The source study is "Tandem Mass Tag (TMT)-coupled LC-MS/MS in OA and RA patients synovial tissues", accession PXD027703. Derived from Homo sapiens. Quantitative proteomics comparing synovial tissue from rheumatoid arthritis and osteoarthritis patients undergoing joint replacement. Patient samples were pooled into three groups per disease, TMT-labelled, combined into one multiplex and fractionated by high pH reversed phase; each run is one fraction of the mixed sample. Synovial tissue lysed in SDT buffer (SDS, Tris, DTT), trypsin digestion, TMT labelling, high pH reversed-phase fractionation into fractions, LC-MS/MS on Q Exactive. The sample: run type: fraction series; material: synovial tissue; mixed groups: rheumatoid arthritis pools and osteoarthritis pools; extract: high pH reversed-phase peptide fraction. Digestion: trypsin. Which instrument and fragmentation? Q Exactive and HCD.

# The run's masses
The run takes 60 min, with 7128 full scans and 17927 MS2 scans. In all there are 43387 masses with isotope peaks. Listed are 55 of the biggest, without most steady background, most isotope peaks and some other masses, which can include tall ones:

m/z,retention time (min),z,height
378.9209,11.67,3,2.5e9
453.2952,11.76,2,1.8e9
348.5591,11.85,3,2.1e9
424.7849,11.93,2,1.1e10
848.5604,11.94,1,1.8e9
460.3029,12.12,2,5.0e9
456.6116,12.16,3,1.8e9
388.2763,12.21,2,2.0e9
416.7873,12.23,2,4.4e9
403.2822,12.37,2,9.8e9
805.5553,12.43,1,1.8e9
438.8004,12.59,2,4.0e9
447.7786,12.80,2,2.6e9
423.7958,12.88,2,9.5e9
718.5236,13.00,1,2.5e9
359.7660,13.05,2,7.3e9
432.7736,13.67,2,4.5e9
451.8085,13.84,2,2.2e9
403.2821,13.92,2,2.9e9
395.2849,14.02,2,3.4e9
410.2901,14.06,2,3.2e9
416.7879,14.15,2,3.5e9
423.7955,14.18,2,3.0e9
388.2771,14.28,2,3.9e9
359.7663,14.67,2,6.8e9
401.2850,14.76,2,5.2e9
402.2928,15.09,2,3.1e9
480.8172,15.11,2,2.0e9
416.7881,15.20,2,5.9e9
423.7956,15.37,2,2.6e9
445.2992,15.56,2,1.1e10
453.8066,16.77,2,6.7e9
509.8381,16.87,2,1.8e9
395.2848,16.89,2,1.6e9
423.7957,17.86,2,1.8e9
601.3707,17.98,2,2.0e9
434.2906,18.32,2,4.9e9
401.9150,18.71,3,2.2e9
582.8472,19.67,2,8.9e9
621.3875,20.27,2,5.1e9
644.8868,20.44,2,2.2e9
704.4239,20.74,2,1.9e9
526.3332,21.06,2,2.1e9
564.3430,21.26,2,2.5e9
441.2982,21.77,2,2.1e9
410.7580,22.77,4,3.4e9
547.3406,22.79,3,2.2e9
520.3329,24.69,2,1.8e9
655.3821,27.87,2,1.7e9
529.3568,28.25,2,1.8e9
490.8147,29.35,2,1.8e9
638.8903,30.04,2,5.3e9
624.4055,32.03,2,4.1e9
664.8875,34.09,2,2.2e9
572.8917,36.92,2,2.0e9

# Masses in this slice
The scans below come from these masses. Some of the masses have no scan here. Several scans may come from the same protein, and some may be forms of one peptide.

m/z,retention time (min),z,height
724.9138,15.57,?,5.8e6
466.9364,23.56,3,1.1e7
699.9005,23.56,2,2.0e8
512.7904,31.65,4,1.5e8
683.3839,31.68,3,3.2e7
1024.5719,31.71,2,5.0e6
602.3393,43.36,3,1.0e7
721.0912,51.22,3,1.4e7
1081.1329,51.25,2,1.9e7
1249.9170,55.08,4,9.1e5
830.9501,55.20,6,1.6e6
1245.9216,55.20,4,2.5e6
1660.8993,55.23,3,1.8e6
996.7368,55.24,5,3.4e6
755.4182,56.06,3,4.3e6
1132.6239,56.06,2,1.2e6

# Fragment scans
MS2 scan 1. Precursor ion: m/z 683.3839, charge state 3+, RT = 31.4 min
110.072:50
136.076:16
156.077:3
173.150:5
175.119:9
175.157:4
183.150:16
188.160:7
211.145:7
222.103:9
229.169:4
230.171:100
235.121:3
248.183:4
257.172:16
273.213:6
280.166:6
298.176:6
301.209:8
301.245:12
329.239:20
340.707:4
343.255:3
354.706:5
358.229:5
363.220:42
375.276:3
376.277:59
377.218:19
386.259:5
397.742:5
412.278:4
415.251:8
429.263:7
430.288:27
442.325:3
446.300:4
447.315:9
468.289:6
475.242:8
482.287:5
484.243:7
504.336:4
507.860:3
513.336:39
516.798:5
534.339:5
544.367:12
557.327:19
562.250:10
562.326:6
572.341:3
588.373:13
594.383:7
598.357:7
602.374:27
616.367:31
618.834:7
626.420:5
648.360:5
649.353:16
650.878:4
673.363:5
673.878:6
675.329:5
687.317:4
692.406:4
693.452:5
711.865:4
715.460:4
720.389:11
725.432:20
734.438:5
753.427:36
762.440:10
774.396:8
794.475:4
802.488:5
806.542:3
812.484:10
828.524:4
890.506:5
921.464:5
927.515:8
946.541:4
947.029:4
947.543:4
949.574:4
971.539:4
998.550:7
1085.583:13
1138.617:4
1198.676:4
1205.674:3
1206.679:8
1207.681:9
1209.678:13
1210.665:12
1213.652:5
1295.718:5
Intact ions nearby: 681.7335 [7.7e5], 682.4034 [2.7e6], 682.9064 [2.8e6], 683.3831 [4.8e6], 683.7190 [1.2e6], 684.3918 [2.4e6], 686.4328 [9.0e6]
Peak assignments:
376.277  y1+
513.336  y2+
257.172  y2++
626.420  y3+
812.484  y5+
927.515  y6+
998.550  y7+
1085.583  y8+
1198.676  y9+
1295.718  y10+
648.360  y10++
329.239  b1+
430.288  b2+
616.367  b3+
753.427  b4+
377.218  b4++
482.287  b6++
618.834  b9++
711.865  b11++
794.475  y5-H2O+
397.742  y5-H2O++
412.278  b2-H2O+
598.357  b3-H2O+
516.798  b7-H2O++
301.245  a1+
588.373  a3+
725.432  a4+
280.166  int PLS-H2O
298.176  int PLS
484.243  int PLSAD
110.072  Imm-H
230.171  cleaved tag
Peptide candidates:
#1 (tmt)-VTWHPLSADEGLHK(tmt): 0.99
Probable second peptide in the scan: (tmt)-ANFSLPEK(tmt) (2+, m/z 682.40): b2+ 415.251, y3+ 602.374, b4+ 649.353, y4+ 715.460, b5+ 762.440, y5+ 802.488

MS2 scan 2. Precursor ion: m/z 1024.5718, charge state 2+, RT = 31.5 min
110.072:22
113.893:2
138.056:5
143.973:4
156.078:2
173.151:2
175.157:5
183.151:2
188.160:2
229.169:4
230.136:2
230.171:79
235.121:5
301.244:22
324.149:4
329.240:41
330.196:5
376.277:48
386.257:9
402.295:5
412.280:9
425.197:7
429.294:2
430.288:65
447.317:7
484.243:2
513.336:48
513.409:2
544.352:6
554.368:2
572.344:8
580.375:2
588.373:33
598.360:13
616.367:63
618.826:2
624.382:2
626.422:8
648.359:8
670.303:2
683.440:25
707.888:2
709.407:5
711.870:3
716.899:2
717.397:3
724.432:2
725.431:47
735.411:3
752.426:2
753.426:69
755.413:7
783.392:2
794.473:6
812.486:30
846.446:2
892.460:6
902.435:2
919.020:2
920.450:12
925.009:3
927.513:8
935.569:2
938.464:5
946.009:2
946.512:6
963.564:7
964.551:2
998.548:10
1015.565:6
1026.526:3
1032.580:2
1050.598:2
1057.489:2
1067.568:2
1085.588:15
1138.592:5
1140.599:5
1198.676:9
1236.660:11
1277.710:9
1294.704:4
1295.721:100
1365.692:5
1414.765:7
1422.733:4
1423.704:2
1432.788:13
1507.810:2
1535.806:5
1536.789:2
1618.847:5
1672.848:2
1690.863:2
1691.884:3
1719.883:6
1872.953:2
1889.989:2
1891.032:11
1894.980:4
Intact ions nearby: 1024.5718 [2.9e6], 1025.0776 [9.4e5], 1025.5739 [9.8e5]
The same neutral mass as scan 1, at another charge and at about the same time. Recurring here: that scan's y3+, y5+, y6+, y7+, y8+, y9+, y10+ and y10++.
Peak assignments:
376.277  y1+
513.336  y2+
626.422  y3+
683.440  y4+
812.486  y5+
927.513  y6+
998.548  y7+
1085.588  y8+
1198.676  y9+
1295.721  y10+
648.359  y10++
1432.788  y11+
716.899  y11++
1618.847  y12+
1719.883  y13+
329.240  b1+
430.288  b2+
616.367  b3+
753.426  b4+
963.564  b6+
1050.598  b7+
1236.660  b9+
618.826  b9++
1365.692  b10+
1422.733  b11+
711.870  b11++
1535.806  b12+
1672.848  b13+
794.473  y5-H2O+
1067.568  y8-H2O+
1277.710  y10-H2O+
1414.765  y11-H2O+
707.888  y11-H2O++
412.280  b2-H2O+
598.360  b3-H2O+
735.411  b4-H2O+
1032.580  b7-H2O+
301.244  a1+
402.295  a2+
588.373  a3+
725.431  a4+
935.569  a6+
1507.810  a12+
1015.565  precursor-H2O++
235.121  int HP
324.149  int WH
425.197  int TWH
484.243  int PLSAD
110.072  Imm-H
230.171  cleaved tag
717.397  y11++ 13C
Peptide candidates:
#1 (tmt)-VTWHPLSADEGLHK(tmt): 0.99

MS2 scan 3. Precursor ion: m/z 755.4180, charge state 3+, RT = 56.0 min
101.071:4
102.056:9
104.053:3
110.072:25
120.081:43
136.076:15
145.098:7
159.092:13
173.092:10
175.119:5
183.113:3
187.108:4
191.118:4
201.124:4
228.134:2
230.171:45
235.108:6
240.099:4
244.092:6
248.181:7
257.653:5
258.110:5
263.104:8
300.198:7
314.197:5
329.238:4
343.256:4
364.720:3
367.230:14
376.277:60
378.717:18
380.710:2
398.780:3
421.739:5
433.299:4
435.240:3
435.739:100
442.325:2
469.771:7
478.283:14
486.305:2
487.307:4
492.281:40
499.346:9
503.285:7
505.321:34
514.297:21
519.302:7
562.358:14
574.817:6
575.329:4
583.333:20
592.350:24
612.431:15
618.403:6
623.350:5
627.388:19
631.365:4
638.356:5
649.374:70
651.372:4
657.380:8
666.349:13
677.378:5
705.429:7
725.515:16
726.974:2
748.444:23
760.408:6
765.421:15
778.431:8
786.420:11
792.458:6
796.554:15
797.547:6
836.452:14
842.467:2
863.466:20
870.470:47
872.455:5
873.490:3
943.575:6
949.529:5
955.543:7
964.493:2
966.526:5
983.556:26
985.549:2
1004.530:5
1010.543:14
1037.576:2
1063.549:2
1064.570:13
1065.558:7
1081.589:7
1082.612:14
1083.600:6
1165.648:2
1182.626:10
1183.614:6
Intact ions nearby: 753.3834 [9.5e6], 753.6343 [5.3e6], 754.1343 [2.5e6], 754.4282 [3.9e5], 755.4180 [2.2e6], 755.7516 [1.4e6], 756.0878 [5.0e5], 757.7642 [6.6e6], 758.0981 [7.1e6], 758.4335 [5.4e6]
Peak assignments:
376.277  y1+
505.321  y2+
592.350  y3+
649.374  y4+
748.444  y5+
863.466  y6+
1010.543  y7+
1182.626  y9+
367.230  b1+
514.297  b2+
257.653  b2++
627.388  b3+
314.197  b3++
378.717  b4++
870.470  b5+
435.739  b5++
983.556  b6+
492.281  b6++
1082.612  b7+
487.307  y2-H2O+
575.329  y3-NH3+
631.365  y4-H2O+
966.526  b6-NH3+
1165.648  b8-H2O+
583.333  b8-H2O++
486.305  a2+
145.098  int TA-CO
173.092  int TA
183.113  int VT-H2O
201.124  int VT
228.134  int NL
235.108  int FD-CO
244.092  int EN
263.104  int FD
102.056  Imm-E
110.072  Imm-H
120.081  Imm-F
230.171  cleaved tag
Peptide candidates:
#1 (tmt)-HFLENLVTAFDVGSEK(tmt): 0.99

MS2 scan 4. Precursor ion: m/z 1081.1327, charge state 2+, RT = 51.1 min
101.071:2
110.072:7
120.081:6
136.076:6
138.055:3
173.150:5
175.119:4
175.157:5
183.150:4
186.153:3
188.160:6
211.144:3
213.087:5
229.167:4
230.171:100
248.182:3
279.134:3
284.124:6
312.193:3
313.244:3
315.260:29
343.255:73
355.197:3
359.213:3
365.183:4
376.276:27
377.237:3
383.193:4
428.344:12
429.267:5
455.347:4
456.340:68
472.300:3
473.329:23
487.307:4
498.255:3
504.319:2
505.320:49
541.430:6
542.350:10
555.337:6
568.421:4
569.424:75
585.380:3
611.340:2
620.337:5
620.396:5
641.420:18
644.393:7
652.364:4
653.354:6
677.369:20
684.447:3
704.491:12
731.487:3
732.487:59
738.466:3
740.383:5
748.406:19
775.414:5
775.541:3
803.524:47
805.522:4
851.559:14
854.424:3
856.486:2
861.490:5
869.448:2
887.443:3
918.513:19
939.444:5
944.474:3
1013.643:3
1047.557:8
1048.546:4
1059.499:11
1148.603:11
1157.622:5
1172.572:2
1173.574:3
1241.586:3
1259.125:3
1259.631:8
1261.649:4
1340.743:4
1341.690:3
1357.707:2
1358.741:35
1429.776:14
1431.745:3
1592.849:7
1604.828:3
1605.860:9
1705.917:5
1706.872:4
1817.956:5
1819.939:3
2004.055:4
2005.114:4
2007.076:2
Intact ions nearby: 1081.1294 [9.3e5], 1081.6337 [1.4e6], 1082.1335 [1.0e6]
Peak assignments:
376.276  y1+
505.320  y2+
677.369  y4+
748.406  y5+
861.490  y6+
918.513  y7+
1047.557  y8+
1148.603  y9+
1358.741  y11+
1429.776  y12+
1592.849  y13+
1705.917  y14+
343.255  b1+
456.340  b2+
569.424  b3+
732.487  b4+
803.524  b5+
487.307  y2-H2O+
315.260  a1+
428.344  a2+
541.430  a3+
704.491  a4+
183.150  int PL-CO
211.144  int PL
312.193  int PLT
498.255  int PLTEG
611.340  int PLTEGL
136.076  Imm-Y
230.171  cleaved tag
Peptide candidates:
#1 (tmt)-LILYAPLTEGLAGDEK(tmt): 0.99

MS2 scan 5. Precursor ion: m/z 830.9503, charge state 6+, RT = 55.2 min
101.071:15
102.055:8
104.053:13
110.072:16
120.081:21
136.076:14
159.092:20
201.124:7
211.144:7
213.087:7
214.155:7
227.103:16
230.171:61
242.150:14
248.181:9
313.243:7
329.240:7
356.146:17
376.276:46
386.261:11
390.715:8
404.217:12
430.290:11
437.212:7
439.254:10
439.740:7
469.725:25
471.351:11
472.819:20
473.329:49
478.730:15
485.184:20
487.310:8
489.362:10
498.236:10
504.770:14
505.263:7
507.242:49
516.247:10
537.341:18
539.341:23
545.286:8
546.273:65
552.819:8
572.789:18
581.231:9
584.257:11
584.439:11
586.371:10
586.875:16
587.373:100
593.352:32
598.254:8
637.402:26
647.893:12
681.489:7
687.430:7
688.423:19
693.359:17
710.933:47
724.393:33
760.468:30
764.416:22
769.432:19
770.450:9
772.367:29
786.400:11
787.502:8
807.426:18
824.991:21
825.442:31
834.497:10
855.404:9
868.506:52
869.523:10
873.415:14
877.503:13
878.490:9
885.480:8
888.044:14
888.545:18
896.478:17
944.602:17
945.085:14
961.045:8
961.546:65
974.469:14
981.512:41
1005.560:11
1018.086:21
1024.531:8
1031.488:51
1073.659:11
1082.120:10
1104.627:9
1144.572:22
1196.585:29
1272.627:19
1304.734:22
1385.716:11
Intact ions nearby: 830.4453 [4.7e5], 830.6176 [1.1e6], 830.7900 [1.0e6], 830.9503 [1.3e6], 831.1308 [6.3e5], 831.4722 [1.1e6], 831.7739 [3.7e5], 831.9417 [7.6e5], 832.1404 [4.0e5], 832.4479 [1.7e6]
Peak assignments:
376.276  y1+
539.341  y2+
769.432  y4+
981.512  y6+
1304.734  y9+
888.044  y11++
329.240  b1+
430.290  b2+
593.352  b3+
724.393  b4+
825.442  b5+
896.478  b6+
1024.531  b7+
1196.585  b9+
807.426  b5-H2O+
356.146  int PEE
439.254  int LLPD
584.257  int PEEEV
584.439  int LLK(tmt)
681.489  int LLK(tmt)P
101.071  Imm-Q
102.055  Imm-E
104.053  Imm-M
136.076  Imm-Y
230.171  cleaved tag
888.545  y11++ 13C
Peptide candidates:
#1 (tmt)-VTYMTAQGDPEEEVIGTVMVPGSQNNLLLK(tmt)PLLPDTEYK(tmt) isolated at M+3: 0.70
#2 (tmt)-VTYMTAQGDPEEEVIGTVMVPGSQNN(deam)LLLK(tmt)PLLPDTEYK(tmt) isolated at M+2: 0.10
#3 (tmt)-VTYMTAQGDPEEEVIGTVMVPGSQN(deam)NLLLK(tmt)PLLPDTEYK(tmt) isolated at M+2: 0.10

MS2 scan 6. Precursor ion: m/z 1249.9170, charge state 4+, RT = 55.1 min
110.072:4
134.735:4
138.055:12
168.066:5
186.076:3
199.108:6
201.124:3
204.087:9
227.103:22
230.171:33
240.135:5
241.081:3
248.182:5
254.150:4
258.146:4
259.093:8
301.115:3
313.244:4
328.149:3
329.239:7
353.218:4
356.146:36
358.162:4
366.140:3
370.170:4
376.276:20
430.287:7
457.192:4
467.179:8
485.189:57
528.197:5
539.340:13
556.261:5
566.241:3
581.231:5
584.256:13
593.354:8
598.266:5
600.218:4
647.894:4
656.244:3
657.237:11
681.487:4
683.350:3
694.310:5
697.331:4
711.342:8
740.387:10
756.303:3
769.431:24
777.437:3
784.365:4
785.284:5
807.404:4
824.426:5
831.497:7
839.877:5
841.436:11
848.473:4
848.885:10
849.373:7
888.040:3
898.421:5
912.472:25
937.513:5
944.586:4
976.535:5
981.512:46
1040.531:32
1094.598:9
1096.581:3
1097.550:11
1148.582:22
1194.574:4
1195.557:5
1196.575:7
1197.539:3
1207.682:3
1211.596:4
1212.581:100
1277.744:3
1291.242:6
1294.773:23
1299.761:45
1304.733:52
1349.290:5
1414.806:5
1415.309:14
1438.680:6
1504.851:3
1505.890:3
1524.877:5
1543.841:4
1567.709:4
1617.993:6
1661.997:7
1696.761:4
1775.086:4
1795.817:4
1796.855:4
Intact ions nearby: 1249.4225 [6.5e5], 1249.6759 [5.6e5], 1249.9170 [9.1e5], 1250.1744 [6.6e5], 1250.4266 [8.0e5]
Peak assignments:
376.276  y1+
539.340  y2+
769.431  y4+
981.512  y6+
1094.598  y7+
1207.682  y8+
1304.733  y9+
1661.997  y10+
831.497  y10++
1775.086  y11+
888.040  y11++
944.586  y12++
1299.761  y19++
1349.290  y20++
1414.806  y21++
329.239  b1+
430.287  b2+
593.354  b3+
740.387  b4+
841.436  b5+
912.472  b6+
1040.531  b7+
1097.550  b8+
1212.581  b9+
1438.680  b11+
1567.709  b12+
1696.761  b13+
1795.817  b14+
1291.242  y19-NH3++
777.437  b5-CH4SO+
848.473  b6-CH4SO+
976.535  b7-CH4SO+
1148.582  b9-CH4SO+
1194.574  b9-H2O+
1195.557  b9-NH3+
199.108  int PE-CO
201.124  int TV
227.103  int PE
240.135  int GTV-H2O
241.081  int EE-H2O
254.150  int VPG
258.146  int GTV
259.093  int EE
301.115  int QGD
356.146  int PEE
358.162  int EEV
485.189  int PEEE
584.256  int PEEEV
681.487  int LLK(tmt)P
230.171  cleaved tag
1415.309  y21++ 13C
Peptide candidates:
#1 (tmt)-VTYM(ox)TAQGDPEEEVIGTVMVPGSQNNLLLK(tmt)PLLPDTEYK(tmt) isolated at M+3: 0.95

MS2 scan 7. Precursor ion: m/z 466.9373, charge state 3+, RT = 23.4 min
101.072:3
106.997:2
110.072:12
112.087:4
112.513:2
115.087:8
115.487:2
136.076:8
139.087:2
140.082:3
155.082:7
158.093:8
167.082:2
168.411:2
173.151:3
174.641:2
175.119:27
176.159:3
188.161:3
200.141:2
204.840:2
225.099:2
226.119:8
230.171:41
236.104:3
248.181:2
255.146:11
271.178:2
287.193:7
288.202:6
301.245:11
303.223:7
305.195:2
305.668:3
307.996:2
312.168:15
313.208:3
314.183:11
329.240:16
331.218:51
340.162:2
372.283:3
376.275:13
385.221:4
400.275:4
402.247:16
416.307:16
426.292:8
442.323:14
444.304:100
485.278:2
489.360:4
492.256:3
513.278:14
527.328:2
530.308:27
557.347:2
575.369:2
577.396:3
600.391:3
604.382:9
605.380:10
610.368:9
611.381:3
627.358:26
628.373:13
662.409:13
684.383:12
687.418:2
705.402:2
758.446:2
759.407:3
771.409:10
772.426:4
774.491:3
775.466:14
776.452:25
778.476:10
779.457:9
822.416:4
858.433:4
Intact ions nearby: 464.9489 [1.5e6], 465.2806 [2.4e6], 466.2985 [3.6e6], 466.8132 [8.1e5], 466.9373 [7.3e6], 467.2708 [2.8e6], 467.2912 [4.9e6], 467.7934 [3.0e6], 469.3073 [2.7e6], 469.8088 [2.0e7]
Peak assignments:
175.119  y1+
288.202  y2+
402.247  y3+
530.308  y4+
627.358  y5+
314.183  y5++
684.383  y6+
771.409  y7+
858.433  y8+
331.218  b1+
444.304  b2+
772.426  b6+
158.093  y1-NH3+
271.178  y2-NH3+
385.221  y3-NH3+
513.278  y4-NH3+
305.668  y5-NH3++
426.292  b2-H2O+
610.368  b4-H2O+
303.223  a1+
416.307  a2+
155.082  int GP
226.119  int PQ
340.162  int PQN
101.072  Imm-Q
112.087  Imm-R-NH3
230.171  cleaved tag
Peptide candidates:
#1 (tmt)-TLPSSGPQNLR: 0.99

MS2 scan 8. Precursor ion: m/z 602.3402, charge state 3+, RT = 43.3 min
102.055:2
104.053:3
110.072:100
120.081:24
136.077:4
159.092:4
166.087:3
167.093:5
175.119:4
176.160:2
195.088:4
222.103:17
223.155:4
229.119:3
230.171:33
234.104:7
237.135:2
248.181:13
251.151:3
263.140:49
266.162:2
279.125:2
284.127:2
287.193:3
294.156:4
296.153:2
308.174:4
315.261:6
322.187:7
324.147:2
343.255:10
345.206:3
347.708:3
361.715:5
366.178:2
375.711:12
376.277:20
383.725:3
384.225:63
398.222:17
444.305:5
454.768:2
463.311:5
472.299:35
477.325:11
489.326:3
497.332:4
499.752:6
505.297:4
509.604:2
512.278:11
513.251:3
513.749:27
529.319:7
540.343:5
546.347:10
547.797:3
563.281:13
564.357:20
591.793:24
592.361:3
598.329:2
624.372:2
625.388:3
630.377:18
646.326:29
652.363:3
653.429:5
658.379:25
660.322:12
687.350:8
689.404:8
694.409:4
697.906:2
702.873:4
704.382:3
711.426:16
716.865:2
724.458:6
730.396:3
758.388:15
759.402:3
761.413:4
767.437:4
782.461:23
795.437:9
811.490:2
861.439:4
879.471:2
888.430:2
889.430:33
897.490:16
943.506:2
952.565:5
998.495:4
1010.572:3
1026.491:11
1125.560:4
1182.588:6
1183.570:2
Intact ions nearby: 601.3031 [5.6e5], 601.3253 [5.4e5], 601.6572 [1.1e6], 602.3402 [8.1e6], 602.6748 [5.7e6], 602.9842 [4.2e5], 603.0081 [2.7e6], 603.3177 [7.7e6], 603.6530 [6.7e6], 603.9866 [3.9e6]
Peak assignments:
376.277  y1+
477.325  y2+
564.357  y3+
711.426  y4+
782.461  y5+
897.490  y6+
1010.572  y7+
343.255  b1+
472.299  b2+
658.379  b3+
795.437  b4+
398.222  b4++
454.768  b5++
512.278  b6++
547.797  b7++
546.347  y3-H2O+
879.471  y6-H2O+
315.261  a1+
444.305  a2+
630.377  a3+
767.437  a4+
223.155  int HL-CO
229.119  int LN(deam)
251.151  int HL
296.153  int WH-CO
324.147  int WH
366.178  int HLN(deam)
102.055  Imm-E
110.072  Imm-H
120.081  Imm-F
159.092  Imm-W
230.171  cleaved tag
Peptide candidates:
#1 (tmt)-IEWHLN(deam)AFSTK(tmt): 0.99

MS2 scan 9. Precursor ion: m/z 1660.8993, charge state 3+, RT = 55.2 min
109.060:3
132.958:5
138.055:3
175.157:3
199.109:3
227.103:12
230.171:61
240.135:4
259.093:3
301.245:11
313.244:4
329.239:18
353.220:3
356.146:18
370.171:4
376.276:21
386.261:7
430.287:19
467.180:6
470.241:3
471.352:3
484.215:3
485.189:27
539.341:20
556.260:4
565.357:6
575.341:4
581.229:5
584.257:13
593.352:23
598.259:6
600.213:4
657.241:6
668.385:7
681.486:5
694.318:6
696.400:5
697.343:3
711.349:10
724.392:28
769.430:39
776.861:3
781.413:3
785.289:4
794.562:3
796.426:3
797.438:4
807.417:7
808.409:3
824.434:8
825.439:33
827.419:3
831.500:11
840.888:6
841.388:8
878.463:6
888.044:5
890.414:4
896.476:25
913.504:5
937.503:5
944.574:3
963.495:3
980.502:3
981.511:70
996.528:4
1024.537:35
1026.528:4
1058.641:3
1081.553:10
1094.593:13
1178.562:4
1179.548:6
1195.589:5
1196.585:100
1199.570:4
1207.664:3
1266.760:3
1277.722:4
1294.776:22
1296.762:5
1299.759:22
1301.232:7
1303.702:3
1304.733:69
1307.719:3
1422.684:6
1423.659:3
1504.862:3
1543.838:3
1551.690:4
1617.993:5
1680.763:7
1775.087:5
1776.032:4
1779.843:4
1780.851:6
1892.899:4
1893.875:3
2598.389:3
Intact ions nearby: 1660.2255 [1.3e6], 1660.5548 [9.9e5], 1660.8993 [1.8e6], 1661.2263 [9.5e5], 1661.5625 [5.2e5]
Peak assignments:
376.276  y1+
539.341  y2+
668.385  y3+
769.430  y4+
981.511  y6+
1094.593  y7+
1304.733  y9+
831.500  y10++
1775.087  y11+
888.044  y11++
944.574  y12++
1299.759  y19++
329.239  b1+
430.287  b2+
593.352  b3+
724.392  b4+
825.439  b5+
896.476  b6+
1024.537  b7+
1081.553  b8+
1196.585  b9+
1422.684  b11+
1680.763  b13+
1779.843  b14+
1892.899  b15+
963.495  y6-H2O+
575.341  b3-H2O+
878.463  b6-H2O+
1178.562  b9-H2O+
1179.548  b9-NH3+
301.245  a1+
565.357  a3+
696.400  a4+
199.109  int PE-CO
227.103  int PE
259.093  int EE
356.146  int PEE
370.171  int PGSQ
471.352  int LK(tmt)
484.215  int PGSQN
485.189  int PEEE
584.257  int PEEEV
598.259  int PGSQNN
681.486  int LLK(tmt)P
697.343  int PEEEVI
230.171  cleaved tag
1780.851  b14+ 13C
Peptide candidates:
#1 (tmt)-VTYMTAQGDPEEEVIGTVMVPGSQNNLLLK(tmt)PLLPDTEYK(tmt) isolated at M+3: 0.98

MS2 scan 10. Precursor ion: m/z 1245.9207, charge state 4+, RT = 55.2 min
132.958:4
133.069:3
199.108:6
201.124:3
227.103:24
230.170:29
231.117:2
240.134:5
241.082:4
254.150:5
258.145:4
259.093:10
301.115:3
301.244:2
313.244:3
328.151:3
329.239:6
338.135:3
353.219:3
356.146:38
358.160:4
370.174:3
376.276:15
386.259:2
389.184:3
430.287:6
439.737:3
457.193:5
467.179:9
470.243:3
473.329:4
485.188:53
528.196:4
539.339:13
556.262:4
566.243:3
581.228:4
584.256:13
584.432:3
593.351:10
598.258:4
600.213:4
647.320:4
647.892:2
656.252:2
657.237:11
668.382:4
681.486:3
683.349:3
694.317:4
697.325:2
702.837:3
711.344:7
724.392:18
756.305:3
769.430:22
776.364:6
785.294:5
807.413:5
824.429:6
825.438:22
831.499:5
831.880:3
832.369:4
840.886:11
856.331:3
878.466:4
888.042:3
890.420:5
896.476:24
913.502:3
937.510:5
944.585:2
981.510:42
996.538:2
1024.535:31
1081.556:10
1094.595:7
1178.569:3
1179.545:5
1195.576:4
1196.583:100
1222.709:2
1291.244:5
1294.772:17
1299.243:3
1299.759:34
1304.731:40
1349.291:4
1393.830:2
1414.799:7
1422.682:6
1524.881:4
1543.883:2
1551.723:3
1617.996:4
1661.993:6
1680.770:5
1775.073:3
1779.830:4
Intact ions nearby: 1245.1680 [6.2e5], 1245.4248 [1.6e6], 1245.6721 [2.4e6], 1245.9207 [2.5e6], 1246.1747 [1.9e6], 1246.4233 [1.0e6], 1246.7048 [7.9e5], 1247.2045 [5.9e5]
Peak assignments:
376.276  y1+
539.339  y2+
668.382  y3+
769.430  y4+
981.510  y6+
1094.595  y7+
1304.731  y9+
1661.993  y10+
831.499  y10++
1775.073  y11+
888.042  y11++
944.585  y12++
1222.709  y17++
1299.759  y19++
1349.291  y20++
1414.799  y21++
329.239  b1+
430.287  b2+
593.351  b3+
724.392  b4+
825.438  b5+
896.476  b6+
1024.535  b7+
1081.556  b8+
1196.583  b9+
1422.682  b11+
1551.723  b12+
1680.770  b13+
1779.830  b14+
1291.244  y19-NH3++
878.466  b6-H2O+
1178.569  b9-H2O+
301.244  a1+
996.538  a7+
199.108  int PE-CO
201.124  int TV
227.103  int PE
231.117  int VM
240.134  int GTV-H2O
241.082  int EE-H2O
254.150  int VPG
258.145  int GTV
259.093  int EE
301.115  int QGD
338.135  int PEE-H2O
356.146  int PEE
358.160  int EEV
370.174  int PGSQ
389.184  int GTVM
485.188  int PEEE
584.256  int PEEEV
584.432  int LLK(tmt)
598.258  int PGSQNN
681.486  int LLK(tmt)P
230.170  cleaved tag
Peptide candidates:
#1 (tmt)-VTYMTAQGDPEEEVIGTVMVPGSQNNLLLK(tmt)PLLPDTEYK(tmt) isolated at M+3: 0.99

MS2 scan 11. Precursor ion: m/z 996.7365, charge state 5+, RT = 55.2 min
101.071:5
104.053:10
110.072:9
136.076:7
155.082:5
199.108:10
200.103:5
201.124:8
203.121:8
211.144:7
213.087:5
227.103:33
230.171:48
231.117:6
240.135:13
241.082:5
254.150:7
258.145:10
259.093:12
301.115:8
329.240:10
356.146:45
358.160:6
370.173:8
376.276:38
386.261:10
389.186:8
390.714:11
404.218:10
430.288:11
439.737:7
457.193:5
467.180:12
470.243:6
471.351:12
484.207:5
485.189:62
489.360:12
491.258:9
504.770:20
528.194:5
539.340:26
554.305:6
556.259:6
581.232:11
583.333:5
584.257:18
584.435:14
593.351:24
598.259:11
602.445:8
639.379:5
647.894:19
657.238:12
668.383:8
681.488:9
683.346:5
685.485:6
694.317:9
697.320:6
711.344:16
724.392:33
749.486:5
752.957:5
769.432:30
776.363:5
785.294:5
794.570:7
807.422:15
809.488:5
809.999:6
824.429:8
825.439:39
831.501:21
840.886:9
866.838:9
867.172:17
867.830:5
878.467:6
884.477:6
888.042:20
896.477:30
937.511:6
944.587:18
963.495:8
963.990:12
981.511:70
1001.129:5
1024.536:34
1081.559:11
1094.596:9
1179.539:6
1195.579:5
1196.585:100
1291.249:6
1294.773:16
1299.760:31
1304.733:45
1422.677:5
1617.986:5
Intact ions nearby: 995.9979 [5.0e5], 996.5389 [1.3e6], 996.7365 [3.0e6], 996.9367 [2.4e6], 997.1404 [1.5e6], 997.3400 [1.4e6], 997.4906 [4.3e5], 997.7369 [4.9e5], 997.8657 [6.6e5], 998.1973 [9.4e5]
Peak assignments:
376.276  y1+
539.340  y2+
668.383  y3+
769.432  y4+
981.511  y6+
491.258  y6++
1094.596  y7+
1304.733  y9+
831.501  y10++
888.042  y11++
944.587  y12++
1001.129  y13++
1299.760  y19++
866.838  y19+++
329.240  b1+
430.288  b2+
593.351  b3+
724.392  b4+
825.439  b5+
896.477  b6+
1024.536  b7+
1081.559  b8+
1196.585  b9+
1422.677  b11+
963.495  y6-H2O+
1291.249  y19-NH3++
807.422  b5-H2O+
878.467  b6-H2O+
155.082  int PG
199.108  int PE-CO
200.103  int AQ
201.124  int TV
203.121  int VM-CO
211.144  int PL
213.087  int DP
227.103  int PE
231.117  int VM
240.135  int GTV-H2O
241.082  int EE-H2O
254.150  int VPG
258.145  int GTV
259.093  int EE
301.115  int QGD
356.146  int PEE
358.160  int EEV
370.173  int PGSQ
389.186  int GTVM
471.351  int LK(tmt)
485.189  int PEEE
584.257  int PEEEV
584.435  int LLK(tmt)
598.259  int PGSQNN
681.488  int LLK(tmt)P
101.071  Imm-Q
104.053  Imm-M
136.076  Imm-Y
230.171  cleaved tag
867.172  y19+++ 13C
Peptide candidates:
#1 (tmt)-VTYMTAQGDPEEEVIGTVMVPGSQNNLLLK(tmt)PLLPDTEYK(tmt) isolated at M+2: 0.80
#2 (tmt)-VTYMTAQGDPEEEVIGTVMVPGSQNN(deam)LLLK(tmt)PLLPDTEYK(tmt) isolated at M+1: 0.10
#3 (tmt)-VTYMTAQGDPEEEVIGTVMVPGSQN(deam)NLLLK(tmt)PLLPDTEYK(tmt) isolated at M+1: 0.05

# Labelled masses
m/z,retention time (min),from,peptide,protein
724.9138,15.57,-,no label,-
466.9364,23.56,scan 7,(tmt)-TLPSSGPQNLR,COL14A1
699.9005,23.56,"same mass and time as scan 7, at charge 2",(tmt)-TLPSSGPQNLR,COL14A1
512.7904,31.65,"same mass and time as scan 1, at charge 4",(tmt)-VTWHPLSADEGLHK(tmt),COL14A1
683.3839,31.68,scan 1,(tmt)-VTWHPLSADEGLHK(tmt),COL14A1
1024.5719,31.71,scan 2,(tmt)-VTWHPLSADEGLHK(tmt),COL14A1
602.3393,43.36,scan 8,(tmt)-IEWHLN(deam)AFSTK(tmt),COL14A1
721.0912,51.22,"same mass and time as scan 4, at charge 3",(tmt)-LILYAPLTEGLAGDEK(tmt),COL14A1
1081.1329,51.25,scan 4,(tmt)-LILYAPLTEGLAGDEK(tmt),COL14A1
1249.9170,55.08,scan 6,(tmt)-VTYM(ox)TAQGDPEEEVIGTVMVPGSQNNLLLK(tmt)PLLPDTEYK(tmt) isolated at M+3,COL14A1
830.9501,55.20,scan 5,(tmt)-VTYMTAQGDPEEEVIGTVMVPGSQNNLLLK(tmt)PLLPDTEYK(tmt) isolated at M+3 (uncertain),COL14A1
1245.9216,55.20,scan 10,(tmt)-VTYMTAQGDPEEEVIGTVMVPGSQNNLLLK(tmt)PLLPDTEYK(tmt) isolated at M+3,COL14A1
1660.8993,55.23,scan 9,(tmt)-VTYMTAQGDPEEEVIGTVMVPGSQNNLLLK(tmt)PLLPDTEYK(tmt) isolated at M+3,COL14A1
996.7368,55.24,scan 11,(tmt)-VTYMTAQGDPEEEVIGTVMVPGSQNNLLLK(tmt)PLLPDTEYK(tmt) isolated at M+2 (uncertain),COL14A1
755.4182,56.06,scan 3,(tmt)-HFLENLVTAFDVGSEK(tmt),COL14A1
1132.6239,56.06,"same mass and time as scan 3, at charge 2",(tmt)-HFLENLVTAFDVGSEK(tmt),COL14A1

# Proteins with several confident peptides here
- Scans 1, 2, 3, 4, 5, 6, 7, 8, 9, 10 and 11: 6 peptides of Collagen alpha-1(XIV) chain (COL14A1, Q05707). These scans cover residues 179-194, 208-218, 473-488, 642-655, 767-805 and 826-836 of its 1796 residues.